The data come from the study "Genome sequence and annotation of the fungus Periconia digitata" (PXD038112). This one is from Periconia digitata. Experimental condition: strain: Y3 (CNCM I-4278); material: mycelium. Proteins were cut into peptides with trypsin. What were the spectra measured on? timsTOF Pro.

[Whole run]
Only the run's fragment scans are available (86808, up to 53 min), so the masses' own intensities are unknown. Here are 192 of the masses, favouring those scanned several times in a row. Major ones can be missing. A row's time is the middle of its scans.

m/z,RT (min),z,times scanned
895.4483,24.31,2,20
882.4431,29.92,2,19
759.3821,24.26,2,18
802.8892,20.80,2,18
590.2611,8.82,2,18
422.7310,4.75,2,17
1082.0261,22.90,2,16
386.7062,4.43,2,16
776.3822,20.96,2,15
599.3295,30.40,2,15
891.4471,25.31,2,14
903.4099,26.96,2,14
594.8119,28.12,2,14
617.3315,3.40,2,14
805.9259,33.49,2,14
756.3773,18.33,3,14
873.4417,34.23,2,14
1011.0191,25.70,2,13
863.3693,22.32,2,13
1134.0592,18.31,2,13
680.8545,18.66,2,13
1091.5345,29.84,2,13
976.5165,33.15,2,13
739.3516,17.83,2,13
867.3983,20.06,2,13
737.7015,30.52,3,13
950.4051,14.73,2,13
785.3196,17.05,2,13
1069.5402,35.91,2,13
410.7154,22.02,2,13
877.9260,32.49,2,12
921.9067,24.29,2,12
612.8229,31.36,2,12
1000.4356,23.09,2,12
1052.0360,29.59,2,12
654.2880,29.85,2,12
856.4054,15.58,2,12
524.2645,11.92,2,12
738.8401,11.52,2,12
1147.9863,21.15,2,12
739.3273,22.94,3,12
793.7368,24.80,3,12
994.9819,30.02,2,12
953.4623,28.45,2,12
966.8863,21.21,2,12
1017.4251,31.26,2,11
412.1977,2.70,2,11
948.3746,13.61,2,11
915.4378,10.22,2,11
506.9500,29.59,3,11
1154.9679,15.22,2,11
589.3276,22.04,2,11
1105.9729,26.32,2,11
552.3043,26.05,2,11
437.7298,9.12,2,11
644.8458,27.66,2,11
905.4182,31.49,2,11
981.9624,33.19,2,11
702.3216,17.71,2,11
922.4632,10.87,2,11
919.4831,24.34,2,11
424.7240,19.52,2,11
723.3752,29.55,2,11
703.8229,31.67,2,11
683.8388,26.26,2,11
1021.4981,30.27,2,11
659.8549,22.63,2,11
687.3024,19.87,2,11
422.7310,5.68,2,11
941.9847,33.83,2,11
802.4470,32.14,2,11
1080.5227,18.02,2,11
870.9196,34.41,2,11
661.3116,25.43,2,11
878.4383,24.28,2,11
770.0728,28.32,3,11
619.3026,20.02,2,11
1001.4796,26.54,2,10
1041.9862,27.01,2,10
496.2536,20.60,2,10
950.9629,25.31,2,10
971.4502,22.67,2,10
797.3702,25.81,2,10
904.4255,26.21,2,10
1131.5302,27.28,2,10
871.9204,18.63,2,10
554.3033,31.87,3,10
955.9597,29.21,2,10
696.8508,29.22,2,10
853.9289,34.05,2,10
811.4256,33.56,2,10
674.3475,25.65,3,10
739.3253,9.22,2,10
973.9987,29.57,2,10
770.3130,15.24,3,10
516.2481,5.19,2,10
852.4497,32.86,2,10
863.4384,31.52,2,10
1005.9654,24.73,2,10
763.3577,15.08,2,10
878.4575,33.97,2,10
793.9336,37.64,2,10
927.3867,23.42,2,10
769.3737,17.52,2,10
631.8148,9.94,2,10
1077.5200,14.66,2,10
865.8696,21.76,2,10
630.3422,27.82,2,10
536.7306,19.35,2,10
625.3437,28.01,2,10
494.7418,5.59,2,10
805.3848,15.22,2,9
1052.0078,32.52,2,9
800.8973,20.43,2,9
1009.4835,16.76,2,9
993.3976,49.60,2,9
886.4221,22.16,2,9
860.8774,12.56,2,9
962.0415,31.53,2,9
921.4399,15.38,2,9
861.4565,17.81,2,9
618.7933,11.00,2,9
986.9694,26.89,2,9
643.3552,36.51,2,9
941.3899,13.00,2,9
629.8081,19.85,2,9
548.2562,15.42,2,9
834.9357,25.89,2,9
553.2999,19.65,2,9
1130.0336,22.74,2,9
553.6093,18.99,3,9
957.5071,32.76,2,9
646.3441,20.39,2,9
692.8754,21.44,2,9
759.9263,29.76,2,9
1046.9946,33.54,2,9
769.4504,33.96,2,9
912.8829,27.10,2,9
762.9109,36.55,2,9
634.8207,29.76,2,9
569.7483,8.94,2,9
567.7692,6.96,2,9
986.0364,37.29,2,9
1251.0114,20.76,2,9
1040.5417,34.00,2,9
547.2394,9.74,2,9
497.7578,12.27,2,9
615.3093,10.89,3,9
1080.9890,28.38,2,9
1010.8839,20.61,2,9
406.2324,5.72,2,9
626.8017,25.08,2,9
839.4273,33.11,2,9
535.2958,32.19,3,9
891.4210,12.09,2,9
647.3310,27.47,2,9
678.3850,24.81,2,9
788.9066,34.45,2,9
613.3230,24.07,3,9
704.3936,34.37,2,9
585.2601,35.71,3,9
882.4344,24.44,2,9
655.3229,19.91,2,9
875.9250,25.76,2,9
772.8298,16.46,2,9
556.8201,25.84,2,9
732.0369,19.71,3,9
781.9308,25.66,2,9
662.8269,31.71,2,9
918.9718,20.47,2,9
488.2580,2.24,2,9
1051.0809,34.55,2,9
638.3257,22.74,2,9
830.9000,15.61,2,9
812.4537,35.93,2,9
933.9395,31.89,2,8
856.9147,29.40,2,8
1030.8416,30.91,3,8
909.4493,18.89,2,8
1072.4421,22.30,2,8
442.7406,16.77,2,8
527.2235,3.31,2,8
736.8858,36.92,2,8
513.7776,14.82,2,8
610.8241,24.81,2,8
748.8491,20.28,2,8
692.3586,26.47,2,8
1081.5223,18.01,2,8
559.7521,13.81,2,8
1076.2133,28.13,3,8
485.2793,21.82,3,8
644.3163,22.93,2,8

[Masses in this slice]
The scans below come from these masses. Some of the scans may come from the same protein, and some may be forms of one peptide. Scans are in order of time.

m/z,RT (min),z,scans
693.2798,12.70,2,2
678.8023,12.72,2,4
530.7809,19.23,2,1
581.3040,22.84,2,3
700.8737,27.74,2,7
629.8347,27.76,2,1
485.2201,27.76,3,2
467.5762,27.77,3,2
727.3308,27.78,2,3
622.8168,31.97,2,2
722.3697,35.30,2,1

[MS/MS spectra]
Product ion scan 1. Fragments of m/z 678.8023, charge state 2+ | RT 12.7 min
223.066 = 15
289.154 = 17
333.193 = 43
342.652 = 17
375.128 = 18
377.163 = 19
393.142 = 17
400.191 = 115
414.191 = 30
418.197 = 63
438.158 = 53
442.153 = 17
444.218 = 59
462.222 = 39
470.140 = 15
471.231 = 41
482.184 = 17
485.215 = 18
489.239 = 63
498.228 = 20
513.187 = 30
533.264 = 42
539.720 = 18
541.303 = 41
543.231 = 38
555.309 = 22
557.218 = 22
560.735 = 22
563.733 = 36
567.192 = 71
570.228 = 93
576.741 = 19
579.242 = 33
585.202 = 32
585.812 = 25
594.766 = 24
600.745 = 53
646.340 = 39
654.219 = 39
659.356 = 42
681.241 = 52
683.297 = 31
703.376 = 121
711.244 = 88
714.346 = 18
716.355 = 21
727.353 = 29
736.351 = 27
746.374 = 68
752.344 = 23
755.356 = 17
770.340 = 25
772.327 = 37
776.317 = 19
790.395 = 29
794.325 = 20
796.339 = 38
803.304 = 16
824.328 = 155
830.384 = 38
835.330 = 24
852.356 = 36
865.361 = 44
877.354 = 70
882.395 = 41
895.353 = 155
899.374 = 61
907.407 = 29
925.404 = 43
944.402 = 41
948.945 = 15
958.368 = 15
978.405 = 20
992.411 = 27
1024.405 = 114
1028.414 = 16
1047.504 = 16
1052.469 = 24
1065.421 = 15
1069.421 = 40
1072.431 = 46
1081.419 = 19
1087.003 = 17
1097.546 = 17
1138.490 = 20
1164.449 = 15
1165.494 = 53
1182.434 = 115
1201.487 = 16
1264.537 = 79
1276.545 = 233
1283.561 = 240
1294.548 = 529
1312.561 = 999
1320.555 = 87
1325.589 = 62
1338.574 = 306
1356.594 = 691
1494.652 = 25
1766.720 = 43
Fragment assignments:
333.193  y3
462.222  y4
533.264  y5
646.340  y6
703.376  y7
790.395  y8
1072.431  y10
600.745  y11^2
438.158  b4
567.192  b5
654.219  b6
711.244  b7
824.328  b8
895.353  b9
1024.405  b10
444.218  y4-H2O
877.354  b9-H2O
1164.449  b12-H2O
Best hit: GVQEESGLAETGR with an aluminium ion in place of three protons (+23.958 Da); the site is not settled, probability 0.40
From: ATP synthase subunit alpha (PDIGIT_LOCUS2153, A0A9W4U388), if the peptide is right

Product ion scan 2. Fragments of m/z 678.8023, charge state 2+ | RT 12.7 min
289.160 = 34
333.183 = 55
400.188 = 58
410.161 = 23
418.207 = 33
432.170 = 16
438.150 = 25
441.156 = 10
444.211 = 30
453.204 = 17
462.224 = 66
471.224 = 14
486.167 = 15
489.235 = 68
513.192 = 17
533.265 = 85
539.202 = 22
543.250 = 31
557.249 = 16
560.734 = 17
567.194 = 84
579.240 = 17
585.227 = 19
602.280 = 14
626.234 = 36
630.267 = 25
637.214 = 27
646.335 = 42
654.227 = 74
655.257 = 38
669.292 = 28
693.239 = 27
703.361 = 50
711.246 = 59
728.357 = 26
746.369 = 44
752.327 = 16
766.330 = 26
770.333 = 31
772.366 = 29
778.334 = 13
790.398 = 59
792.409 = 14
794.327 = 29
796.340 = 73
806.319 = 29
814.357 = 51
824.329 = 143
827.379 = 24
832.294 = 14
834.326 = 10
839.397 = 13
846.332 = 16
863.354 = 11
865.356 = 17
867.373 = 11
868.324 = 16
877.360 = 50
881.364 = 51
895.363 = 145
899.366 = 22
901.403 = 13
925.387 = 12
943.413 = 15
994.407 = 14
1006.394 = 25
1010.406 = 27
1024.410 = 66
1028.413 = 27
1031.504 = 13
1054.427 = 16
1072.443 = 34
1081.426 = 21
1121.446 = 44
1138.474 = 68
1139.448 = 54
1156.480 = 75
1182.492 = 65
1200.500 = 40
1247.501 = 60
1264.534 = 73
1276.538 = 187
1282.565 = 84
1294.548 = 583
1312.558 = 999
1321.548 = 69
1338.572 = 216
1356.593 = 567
Fragment assignments:
333.183  y3
462.224  y4
533.265  y5
646.335  y6
703.361  y7
790.398  y8
1072.443  y10
1200.500  y11
438.150  b4
567.194  b5
654.227  b6
711.246  b7
824.329  b8
895.363  b9
1024.410  b10
1182.492  b12
444.211  y4-H2O
1054.427  y10-H2O
693.239  b7-H2O
806.319  b8-H2O
877.360  b9-H2O
1006.394  b10-H2O
410.161  a4
539.202  a5
626.234  a6
796.340  a8
867.373  a9
1356.593  precursor
Best hit: GVQEESGLAETGR, carrying an aluminium ion in place of three protons (+23.958 Da) at an undetermined site, probability 0.90
From: ATP synthase subunit alpha (PDIGIT_LOCUS2153, A0A9W4U388)

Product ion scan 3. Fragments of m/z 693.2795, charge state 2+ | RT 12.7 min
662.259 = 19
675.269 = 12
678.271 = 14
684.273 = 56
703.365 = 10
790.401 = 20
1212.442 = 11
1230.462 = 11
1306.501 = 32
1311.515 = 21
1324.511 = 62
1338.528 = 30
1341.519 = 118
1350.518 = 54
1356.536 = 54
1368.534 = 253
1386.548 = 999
Fragment assignments:
703.365  y7
790.401  y8
1212.442  y11-NH3
1311.515  y12-NH3
684.273  precursor-H2O^2
Best hit: GVQEESGLAETGR and an iron(III) ion in place of three protons (+52.911 Da), position not fixed by the fragments, probability 0.40
From: ATP synthase subunit alpha (PDIGIT_LOCUS2153, A0A9W4U388), if the peptide is right

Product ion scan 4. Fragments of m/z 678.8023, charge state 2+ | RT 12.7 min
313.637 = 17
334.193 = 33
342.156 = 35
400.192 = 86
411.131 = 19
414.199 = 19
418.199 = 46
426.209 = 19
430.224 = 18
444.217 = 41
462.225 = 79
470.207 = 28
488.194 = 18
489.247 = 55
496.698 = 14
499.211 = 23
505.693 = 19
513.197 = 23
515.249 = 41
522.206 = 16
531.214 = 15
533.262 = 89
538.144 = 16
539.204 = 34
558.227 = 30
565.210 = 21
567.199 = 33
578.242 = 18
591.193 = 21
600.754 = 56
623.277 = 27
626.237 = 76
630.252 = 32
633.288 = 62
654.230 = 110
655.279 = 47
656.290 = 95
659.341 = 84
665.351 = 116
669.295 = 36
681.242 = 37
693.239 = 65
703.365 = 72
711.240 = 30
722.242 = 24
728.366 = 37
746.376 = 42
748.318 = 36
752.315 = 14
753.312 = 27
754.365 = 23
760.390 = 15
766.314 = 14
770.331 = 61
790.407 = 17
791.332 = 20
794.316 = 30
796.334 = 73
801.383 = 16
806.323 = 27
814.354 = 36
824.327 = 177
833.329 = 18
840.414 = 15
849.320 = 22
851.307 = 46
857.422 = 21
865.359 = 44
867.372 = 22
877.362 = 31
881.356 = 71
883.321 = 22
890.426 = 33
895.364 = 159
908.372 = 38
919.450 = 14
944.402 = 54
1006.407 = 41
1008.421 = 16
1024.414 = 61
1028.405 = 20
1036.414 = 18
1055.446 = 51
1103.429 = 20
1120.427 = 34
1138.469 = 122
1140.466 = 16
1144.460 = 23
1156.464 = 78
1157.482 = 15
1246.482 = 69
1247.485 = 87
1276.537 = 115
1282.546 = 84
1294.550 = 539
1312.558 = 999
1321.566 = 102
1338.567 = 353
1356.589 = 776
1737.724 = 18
The same precursor as scan 2 and at about the same time. A modification may sit on another residue here, which would move the fragments between the two sites. The peaks in common include that scan's b7, b8, b9, b10, y4, y5, y7 and y8.
Fragment assignments:
462.225  y4
533.262  y5
703.365  y7
790.407  y8
600.754  y11^2
414.199  b4
567.199  b5
654.230  b6
711.240  b7
824.327  b8
895.364  b9
1024.414  b10
444.217  y4-H2O
515.249  y5-H2O
1282.546  y12-NH3
693.239  b7-H2O
806.323  b8-H2O
877.362  b9-H2O
1006.407  b10-H2O
796.334  a8
867.372  a9
1356.589  precursor
Best hit: GVQEESGLAETGR + an aluminium ion in place of three protons (+23.958 Da) (site open), probability 0.90
From: ATP synthase subunit alpha (PDIGIT_LOCUS2153, A0A9W4U388)

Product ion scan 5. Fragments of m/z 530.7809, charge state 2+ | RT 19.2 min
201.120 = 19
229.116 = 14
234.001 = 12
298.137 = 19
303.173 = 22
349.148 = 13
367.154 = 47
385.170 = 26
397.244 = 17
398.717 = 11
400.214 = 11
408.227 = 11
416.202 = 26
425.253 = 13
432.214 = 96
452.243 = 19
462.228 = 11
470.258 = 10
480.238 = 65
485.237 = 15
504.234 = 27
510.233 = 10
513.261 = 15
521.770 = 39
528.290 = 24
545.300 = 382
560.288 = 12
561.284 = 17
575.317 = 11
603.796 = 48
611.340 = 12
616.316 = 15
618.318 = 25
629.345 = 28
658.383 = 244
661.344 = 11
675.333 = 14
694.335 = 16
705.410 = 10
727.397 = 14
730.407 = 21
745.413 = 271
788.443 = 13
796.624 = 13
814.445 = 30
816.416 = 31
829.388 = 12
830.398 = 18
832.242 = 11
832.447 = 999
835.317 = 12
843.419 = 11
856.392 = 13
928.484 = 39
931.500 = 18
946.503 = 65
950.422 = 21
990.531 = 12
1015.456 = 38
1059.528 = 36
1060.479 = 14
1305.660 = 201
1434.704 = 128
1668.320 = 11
Fragment assignments:
303.173  y2
432.214  y3
545.300  y4
658.383  y5
745.413  y6
832.447  y7
229.116  b2
629.345  b6
727.397  y6-H2O
298.137  b3-H2O
385.170  b4-H2O
611.340  b6-H2O
201.120  a2
521.770  precursor-H2O^2
Best hit: EVSSILEQR, probability 0.99
From: ATP synthase subunit alpha (PDIGIT_LOCUS2153, A0A9W4U388)

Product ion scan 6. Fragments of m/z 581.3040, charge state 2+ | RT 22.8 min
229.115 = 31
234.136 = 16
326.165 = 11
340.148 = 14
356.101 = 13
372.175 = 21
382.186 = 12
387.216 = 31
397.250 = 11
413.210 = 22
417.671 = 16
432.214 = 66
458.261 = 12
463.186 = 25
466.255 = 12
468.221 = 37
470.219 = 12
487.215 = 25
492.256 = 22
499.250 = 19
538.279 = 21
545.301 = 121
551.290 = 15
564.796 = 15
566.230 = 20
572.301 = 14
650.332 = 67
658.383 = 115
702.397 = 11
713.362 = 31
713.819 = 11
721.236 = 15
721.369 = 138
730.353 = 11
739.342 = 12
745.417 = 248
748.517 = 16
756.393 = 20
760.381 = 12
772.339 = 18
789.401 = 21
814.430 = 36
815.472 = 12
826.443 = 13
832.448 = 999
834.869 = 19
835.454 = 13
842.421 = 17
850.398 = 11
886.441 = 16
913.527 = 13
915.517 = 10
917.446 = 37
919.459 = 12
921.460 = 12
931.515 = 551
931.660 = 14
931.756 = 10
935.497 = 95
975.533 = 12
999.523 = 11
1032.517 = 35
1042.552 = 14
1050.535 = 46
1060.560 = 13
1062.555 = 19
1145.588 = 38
Compared with scan 5, this peptide measures about 101.05 Da heavier. Shared peaks include scan 5's y3, y4, y5, y6 and y7.
Fragment assignments:
432.214  y3
545.301  y4
658.383  y5
745.417  y6
832.448  y7
931.515  y8
466.255  y8^2
1060.560  y9
814.430  y7-H2O
1042.552  y9-H2O
572.301  precursor-H2O^2
229.115  int EV
Best hit: TEVSSILEQR, probability 0.99
From: ATP synthase subunit alpha (PDIGIT_LOCUS2153, A0A9W4U388)

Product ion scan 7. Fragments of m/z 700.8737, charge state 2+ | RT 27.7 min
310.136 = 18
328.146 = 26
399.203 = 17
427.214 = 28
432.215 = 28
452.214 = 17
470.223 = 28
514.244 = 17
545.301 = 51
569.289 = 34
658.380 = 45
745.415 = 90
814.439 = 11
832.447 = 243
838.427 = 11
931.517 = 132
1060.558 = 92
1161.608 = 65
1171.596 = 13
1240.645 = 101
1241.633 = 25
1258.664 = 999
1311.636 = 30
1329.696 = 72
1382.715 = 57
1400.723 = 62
Against scan 6, this peptide measures about 239.14 Da heavier. Recurring here: that scan's y3, y4, y5, y6, y7, y8 and y9.
Fragment assignments:
432.215  y3
545.301  y4
658.380  y5
745.415  y6
832.447  y7
931.517  y8
1060.558  y9
1161.608  y10
1258.664  y11
1329.696  y12
470.223  b5
569.289  b6
814.439  y7-H2O
1240.645  y11-H2O
1241.633  y11-NH3
452.214  b5-H2O
838.427  b9-H2O
1400.723  precursor
310.136  int PTE-H2O
328.146  int PTE
427.214  int PTEV
514.244  int PTEVS
Best hit: AAPTEVSSILEQR, probability 0.99
From: ATP synthase subunit alpha (PDIGIT_LOCUS2153, A0A9W4U388)

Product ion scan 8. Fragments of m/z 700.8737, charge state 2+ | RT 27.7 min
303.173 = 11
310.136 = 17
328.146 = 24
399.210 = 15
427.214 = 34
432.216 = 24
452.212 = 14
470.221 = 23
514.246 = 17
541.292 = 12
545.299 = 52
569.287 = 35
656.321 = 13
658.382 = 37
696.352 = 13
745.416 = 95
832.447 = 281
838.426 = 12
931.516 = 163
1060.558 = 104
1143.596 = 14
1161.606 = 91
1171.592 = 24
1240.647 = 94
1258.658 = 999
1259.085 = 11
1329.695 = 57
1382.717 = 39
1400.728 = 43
The same precursor as scan 7 and at about the same time. Shared peaks include scan 7's y5, y6, y7, y8, y9, y10, y11 and y12.
Fragment assignments:
303.173  y2
432.216  y3
545.299  y4
658.382  y5
745.416  y6
832.447  y7
931.516  y8
1060.558  y9
1161.606  y10
1258.658  y11
1329.695  y12
470.221  b5
569.287  b6
656.321  b7
1143.596  y10-H2O
1240.647  y11-H2O
452.212  b5-H2O
838.426  b9-H2O
541.292  a6
1400.728  precursor
310.136  int PTE-H2O
328.146  int PTE
427.214  int PTEV
514.246  int PTEVS
Best hit: AAPTEVSSILEQR, probability 0.99
From: ATP synthase subunit alpha (PDIGIT_LOCUS2153, A0A9W4U388)

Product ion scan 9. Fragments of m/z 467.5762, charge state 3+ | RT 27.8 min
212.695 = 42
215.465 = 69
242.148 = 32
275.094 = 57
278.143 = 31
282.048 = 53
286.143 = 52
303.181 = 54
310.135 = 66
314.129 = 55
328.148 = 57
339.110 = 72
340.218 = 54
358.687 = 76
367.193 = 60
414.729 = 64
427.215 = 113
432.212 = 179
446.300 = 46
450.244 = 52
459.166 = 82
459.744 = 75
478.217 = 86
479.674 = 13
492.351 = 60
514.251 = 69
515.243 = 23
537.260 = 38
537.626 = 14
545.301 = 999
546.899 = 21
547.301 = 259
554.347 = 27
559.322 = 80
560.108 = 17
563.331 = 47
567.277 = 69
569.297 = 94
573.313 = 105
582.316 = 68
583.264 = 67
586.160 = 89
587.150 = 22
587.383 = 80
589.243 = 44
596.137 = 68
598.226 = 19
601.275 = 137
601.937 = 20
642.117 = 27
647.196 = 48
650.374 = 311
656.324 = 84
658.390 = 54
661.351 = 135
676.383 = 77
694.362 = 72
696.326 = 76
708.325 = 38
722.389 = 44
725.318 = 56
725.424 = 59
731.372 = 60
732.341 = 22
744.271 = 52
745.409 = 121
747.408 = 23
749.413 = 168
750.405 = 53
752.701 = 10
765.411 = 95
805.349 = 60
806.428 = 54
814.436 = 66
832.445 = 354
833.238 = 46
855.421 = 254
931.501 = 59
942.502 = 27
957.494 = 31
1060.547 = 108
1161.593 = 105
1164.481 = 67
The same neutral mass as scan 7, at another charge and at about the same time. Shared peaks include scan 7's y3, y4, y5, y6, y7, y8, y9 and y10.
Fragment assignments:
303.181  y2
432.212  y3
545.301  y4
658.390  y5
745.409  y6
832.445  y7
931.501  y8
1060.547  y9
1161.593  y10
569.297  b6
656.324  b7
814.436  y7-H2O
310.135  int PTE-H2O
328.148  int PTE
427.215  int PTEV
514.251  int PTEVS
601.275  int PTEVSS
Best hit: AAPTEVSSILEQR, probability 0.99
From: ATP synthase subunit alpha (PDIGIT_LOCUS2153, A0A9W4U388)

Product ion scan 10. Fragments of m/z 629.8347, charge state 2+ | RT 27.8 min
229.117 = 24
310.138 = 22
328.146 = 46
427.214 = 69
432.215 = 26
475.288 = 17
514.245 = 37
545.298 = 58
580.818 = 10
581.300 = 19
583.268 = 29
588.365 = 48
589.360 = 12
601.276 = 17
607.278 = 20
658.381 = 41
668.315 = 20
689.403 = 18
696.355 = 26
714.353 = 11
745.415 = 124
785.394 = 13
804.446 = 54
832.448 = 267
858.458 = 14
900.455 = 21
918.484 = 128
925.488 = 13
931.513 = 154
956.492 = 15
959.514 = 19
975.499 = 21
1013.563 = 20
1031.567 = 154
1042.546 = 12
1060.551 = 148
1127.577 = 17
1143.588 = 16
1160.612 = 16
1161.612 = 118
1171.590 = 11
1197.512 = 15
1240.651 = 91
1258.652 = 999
Relative to scan 6, this peptide measures about 97.06 Da heavier. The peaks in common include scan 6's y3, y4, y5, y6, y7, y8 and y9.
Fragment assignments:
432.215  y3
545.298  y4
658.381  y5
745.415  y6
832.448  y7
931.513  y8
1060.551  y9
1161.612  y10
581.300  y10^2
328.146  b3
427.214  b4
514.245  b5
601.276  b6
714.353  b7
956.492  b9
1042.546  y9-H2O
1143.588  y10-H2O
310.138  b3-H2O
583.268  b6-H2O
696.355  b7-H2O
1258.652  precursor
229.117  int EV
Best hit: PTEVSSILEQR, probability 0.99
From: ATP synthase subunit alpha (PDIGIT_LOCUS2153, A0A9W4U388)

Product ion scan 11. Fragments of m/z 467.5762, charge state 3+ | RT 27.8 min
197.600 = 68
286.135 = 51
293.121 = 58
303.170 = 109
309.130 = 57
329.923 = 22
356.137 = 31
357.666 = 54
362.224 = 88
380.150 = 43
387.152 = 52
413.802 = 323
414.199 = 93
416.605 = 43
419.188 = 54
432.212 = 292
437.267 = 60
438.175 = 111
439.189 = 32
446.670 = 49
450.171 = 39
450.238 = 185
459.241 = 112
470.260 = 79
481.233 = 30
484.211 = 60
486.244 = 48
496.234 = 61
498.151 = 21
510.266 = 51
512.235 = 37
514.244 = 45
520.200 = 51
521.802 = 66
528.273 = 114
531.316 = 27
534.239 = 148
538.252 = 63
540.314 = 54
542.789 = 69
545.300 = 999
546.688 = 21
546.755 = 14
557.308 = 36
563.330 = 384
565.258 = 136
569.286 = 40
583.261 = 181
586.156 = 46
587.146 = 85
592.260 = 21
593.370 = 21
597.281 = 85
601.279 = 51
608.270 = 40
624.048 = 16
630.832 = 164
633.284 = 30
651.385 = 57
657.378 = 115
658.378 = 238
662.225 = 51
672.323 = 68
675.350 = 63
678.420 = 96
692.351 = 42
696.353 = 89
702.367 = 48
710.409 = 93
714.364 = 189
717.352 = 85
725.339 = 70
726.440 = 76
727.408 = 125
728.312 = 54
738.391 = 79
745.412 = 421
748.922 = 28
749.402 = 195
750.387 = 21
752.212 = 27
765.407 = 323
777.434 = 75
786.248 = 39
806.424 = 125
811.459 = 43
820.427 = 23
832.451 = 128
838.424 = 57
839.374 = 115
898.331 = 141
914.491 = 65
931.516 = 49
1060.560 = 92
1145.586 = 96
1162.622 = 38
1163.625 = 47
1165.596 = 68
The same precursor as scan 9 and at about the same time. Shared peaks include that scan's b6, y3, y4, y5, y6, y7, y8 and y9.
Fragment assignments:
303.170  y2
432.212  y3
545.300  y4
658.378  y5
745.412  y6
832.451  y7
931.516  y8
1060.560  y9
569.286  b6
414.199  y3-H2O
528.273  y4-NH3
727.408  y6-H2O
914.491  y8-NH3
725.339  b8-H2O
838.424  b9-H2O
514.244  int PTEVS
601.279  int PTEVSS
Best hit: AAPTEVSSILEQR, probability 0.99
From: ATP synthase subunit alpha (PDIGIT_LOCUS2153, A0A9W4U388)

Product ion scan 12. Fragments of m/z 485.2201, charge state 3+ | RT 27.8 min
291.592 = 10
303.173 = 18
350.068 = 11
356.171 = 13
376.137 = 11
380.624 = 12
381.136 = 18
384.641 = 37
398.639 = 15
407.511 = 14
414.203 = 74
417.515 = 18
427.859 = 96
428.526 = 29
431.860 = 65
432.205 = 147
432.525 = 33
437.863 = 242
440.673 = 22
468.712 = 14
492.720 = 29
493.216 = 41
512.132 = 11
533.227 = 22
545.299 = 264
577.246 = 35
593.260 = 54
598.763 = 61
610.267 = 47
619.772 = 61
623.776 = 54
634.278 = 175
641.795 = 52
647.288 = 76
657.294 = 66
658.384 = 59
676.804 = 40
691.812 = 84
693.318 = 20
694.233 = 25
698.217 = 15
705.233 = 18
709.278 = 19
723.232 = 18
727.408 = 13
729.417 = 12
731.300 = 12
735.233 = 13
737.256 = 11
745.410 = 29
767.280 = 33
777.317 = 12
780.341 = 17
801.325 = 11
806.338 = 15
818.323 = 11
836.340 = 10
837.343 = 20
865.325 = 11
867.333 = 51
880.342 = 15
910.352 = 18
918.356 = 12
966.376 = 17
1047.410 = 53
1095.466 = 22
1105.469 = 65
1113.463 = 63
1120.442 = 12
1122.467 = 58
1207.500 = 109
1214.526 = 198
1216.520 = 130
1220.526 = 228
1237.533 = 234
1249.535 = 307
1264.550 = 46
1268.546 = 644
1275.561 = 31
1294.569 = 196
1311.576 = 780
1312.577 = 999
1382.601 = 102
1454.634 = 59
Compared with scan 7, the neutral mass is about 52.91 Da heavier. The peaks in common include scan 7's y4, y5 and y6. Moved by the same mass: that scan's y9 to 1113.463, y10 to 1214.526, y11 to 1311.576, y12 to 1382.601.
Fragment assignments:
303.173  y2
545.299  y4
658.384  y5
745.410  y6
1113.463  y9
1214.526  y10
1311.576  y11
437.863  y11^3
1382.601  y12
691.812  y12^2
414.203  y3-H2O
727.408  y6-H2O
1095.466  y9-H2O
598.763  y10-H2O^2
1294.569  y11-NH3
647.288  y11-H2O^2
1312.577  y11+i
Best hit: AAPTEVSSILEQR and an iron(III) ion in place of three protons (+52.911 Da), position not fixed by the fragments, probability 0.90
From: ATP synthase subunit alpha (PDIGIT_LOCUS2153, A0A9W4U388)

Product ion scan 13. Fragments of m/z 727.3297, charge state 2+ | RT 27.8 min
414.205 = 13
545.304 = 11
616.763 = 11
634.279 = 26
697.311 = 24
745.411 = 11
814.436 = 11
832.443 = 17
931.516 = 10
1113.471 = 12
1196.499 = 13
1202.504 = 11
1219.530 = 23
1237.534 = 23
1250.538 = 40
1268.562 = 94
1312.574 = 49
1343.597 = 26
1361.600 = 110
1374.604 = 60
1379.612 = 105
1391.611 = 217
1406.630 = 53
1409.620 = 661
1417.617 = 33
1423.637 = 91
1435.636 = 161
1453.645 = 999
Fragment assignments:
545.304  y4
745.411  y6
832.443  y7
931.516  y8
1113.471  y9
414.205  y3-H2O
814.436  y7-H2O
1196.499  y10-H2O
1453.645  precursor
Best hit: AAPTEVSSILEQR plus an iron(III) ion in place of three protons (+52.911 Da), site not determined, probability 0.40
From: ATP synthase subunit alpha (PDIGIT_LOCUS2153, A0A9W4U388), if the peptide is right

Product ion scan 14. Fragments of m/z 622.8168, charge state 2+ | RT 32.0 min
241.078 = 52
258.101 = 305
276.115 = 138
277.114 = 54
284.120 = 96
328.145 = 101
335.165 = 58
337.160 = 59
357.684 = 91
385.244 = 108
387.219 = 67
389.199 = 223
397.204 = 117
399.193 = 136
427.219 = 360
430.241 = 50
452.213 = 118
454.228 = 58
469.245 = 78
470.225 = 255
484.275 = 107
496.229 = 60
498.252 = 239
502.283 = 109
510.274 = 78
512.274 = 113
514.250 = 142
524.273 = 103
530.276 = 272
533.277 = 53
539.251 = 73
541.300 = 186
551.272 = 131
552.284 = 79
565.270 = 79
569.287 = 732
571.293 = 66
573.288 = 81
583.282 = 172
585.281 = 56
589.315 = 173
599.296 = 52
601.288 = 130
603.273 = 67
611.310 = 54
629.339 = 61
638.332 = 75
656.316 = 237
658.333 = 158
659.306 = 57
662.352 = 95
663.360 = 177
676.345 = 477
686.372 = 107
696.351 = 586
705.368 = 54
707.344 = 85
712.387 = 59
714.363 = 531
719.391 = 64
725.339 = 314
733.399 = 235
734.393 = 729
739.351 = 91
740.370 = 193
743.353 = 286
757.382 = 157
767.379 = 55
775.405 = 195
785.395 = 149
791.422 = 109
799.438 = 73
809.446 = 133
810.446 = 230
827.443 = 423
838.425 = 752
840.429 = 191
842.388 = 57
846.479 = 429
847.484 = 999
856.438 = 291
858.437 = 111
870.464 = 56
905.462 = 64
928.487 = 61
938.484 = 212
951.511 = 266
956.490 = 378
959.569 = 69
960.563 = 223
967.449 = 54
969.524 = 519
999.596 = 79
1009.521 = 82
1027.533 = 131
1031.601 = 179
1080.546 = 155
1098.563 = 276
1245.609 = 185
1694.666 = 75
Compared with scan 9, this peptide measures about 156.09 Da lighter. The peaks in common include scan 9's b6 and b7. Moved by the same mass: scan 9's y6 to 589.315 (y5 here), y7 to 676.345 (y6 here), y8 to 775.405 (y7 here).
Fragment assignments:
276.115  y2
389.199  y3
502.283  y4
589.315  y5
676.345  y6
775.405  y7
470.225  b5
569.287  b6
656.316  b7
743.353  b8
856.438  b9
969.524  b10
1098.563  b11
484.275  y4-H2O
571.293  y5-H2O
658.333  y6-H2O
659.306  y6-NH3
452.213  b5-H2O
551.272  b6-H2O
725.339  b8-H2O
838.425  b9-H2O
951.511  b10-H2O
1080.546  b11-H2O
328.145  int PTE
387.219  int VSSI
514.250  int PTEVS
Best hit: AAPTEVSSILEQ, probability 0.99
From: ATP synthase subunit alpha (PDIGIT_LOCUS2153, A0A9W4U388)

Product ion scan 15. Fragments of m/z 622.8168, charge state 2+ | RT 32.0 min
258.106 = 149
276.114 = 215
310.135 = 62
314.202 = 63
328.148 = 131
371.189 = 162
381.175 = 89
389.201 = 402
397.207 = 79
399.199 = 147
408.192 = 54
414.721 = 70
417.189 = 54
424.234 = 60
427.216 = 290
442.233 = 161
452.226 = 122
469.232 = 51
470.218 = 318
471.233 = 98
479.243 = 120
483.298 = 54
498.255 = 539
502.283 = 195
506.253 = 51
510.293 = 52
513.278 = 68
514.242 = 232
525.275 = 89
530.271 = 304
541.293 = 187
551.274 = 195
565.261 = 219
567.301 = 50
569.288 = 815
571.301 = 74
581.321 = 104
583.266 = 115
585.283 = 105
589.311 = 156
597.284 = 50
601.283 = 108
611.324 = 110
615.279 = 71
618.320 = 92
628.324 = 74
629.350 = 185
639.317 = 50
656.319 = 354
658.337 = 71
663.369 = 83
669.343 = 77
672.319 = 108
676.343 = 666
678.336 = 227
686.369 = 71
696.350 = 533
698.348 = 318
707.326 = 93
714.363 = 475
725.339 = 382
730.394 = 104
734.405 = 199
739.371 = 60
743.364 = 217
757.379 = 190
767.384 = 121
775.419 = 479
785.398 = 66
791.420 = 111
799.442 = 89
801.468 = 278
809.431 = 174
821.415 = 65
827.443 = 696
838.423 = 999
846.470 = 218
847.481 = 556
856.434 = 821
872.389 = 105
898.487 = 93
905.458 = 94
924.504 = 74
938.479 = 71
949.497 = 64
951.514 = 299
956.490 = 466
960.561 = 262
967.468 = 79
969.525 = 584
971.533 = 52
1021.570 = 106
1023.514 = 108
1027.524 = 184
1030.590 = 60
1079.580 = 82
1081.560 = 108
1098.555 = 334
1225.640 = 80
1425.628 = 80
The same precursor as scan 14 and at about the same time. The peaks in common include that scan's b10, b11, y2, y3, y4, y5, y6 and y7.
Fragment assignments:
276.114  y2
389.201  y3
502.283  y4
589.311  y5
676.343  y6
775.419  y7
470.218  b5
569.288  b6
656.319  b7
743.364  b8
856.434  b9
969.525  b10
1098.555  b11
258.106  y2-H2O
371.189  y3-H2O
571.301  y5-H2O
658.337  y6-H2O
551.274  b6-H2O
725.339  b8-H2O
838.423  b9-H2O
951.514  b10-H2O
541.293  a6
628.324  a7
310.135  int PTE-H2O
314.202  int SIL
328.148  int PTE
427.216  int PTEV
Best hit: AAPTEVSSILEQ, probability 0.99
From: ATP synthase subunit alpha (PDIGIT_LOCUS2153, A0A9W4U388)

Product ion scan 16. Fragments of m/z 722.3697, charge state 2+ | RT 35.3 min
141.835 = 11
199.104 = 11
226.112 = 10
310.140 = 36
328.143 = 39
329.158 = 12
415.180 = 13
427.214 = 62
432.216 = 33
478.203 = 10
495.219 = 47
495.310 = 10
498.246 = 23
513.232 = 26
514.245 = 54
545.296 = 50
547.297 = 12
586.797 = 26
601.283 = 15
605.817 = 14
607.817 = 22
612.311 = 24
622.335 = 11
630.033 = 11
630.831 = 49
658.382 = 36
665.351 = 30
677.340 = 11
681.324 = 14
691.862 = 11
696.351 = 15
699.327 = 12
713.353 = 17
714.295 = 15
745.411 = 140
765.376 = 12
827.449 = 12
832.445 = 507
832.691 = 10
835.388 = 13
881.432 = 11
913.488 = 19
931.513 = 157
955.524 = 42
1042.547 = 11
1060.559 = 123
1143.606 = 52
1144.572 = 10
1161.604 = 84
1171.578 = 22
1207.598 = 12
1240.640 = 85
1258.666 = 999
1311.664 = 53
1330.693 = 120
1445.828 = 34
Compared with scan 7, this peptide measures about 42.99 Da heavier. Recurring here: scan 7's y4, y5, y6, y7, y8, y9, y10 and y11.
Fragment assignments:
432.216  y3
545.296  y4
658.382  y5
745.411  y6
832.445  y7
931.513  y8
1060.559  y9
1161.604  y10
1258.666  y11
665.351  y12^2
513.232  b5
699.327  b7
913.488  y8-H2O
1042.547  y9-H2O
1143.606  y10-H2O
1144.572  y10-NH3
1240.640  y11-H2O
1311.664  y12-H2O
495.219  b5-H2O
681.324  b7-H2O
881.432  b9-H2O
713.353  precursor-H2O^2
427.214  int PTEV
514.245  int PTEVS
601.283  int PTEVSS
Best hit: (carb)-AAPTEVSSILEQR, probability 0.90
From: ATP synthase subunit alpha (PDIGIT_LOCUS2153, A0A9W4U388)

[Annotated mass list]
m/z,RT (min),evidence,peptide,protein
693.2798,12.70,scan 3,"GVQEESGLAETGR and an iron(III) ion in place of three protons (+52.911 Da), position not fixed by the fragments (only a guess)","ATP synthase subunit alpha (A0A9W4U388), if the peptide is right"
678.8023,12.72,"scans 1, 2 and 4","GVQEESGLAETGR plus an aluminium ion in place of three protons (+23.958 Da), site not determined",ATP synthase subunit alpha (A0A9W4U388)
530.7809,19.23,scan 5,EVSSILEQR,ATP synthase subunit alpha (A0A9W4U388)
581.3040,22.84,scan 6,TEVSSILEQR,ATP synthase subunit alpha (A0A9W4U388)
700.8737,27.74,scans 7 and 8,AAPTEVSSILEQR,ATP synthase subunit alpha (A0A9W4U388)
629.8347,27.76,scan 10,PTEVSSILEQR,ATP synthase subunit alpha (A0A9W4U388)
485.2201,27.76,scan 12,"AAPTEVSSILEQR and an iron(III) ion in place of three protons (+52.911 Da), position not fixed by the fragments",ATP synthase subunit alpha (A0A9W4U388)
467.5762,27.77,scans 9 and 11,AAPTEVSSILEQR,ATP synthase subunit alpha (A0A9W4U388)
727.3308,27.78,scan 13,AAPTEVSSILEQR with an iron(III) ion in place of three protons (+52.911 Da) (unlocalised) (only a guess),"ATP synthase subunit alpha (A0A9W4U388), if the peptide is right"
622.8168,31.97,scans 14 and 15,AAPTEVSSILEQ,ATP synthase subunit alpha (A0A9W4U388)
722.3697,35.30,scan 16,(carb)-AAPTEVSSILEQR,ATP synthase subunit alpha (A0A9W4U388)

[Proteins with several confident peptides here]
- Scans 2, 4, 5, 6, 7, 8, 9, 10, 11, 12, 14, 15 and 16: 6 peptides of ATP synthase subunit alpha (PDIGIT_LOCUS2153, A0A9W4U388). These scans cover residues 47-59 and 62-74 of its 553 residues. Scans 1, 3 and 13 may belong here too.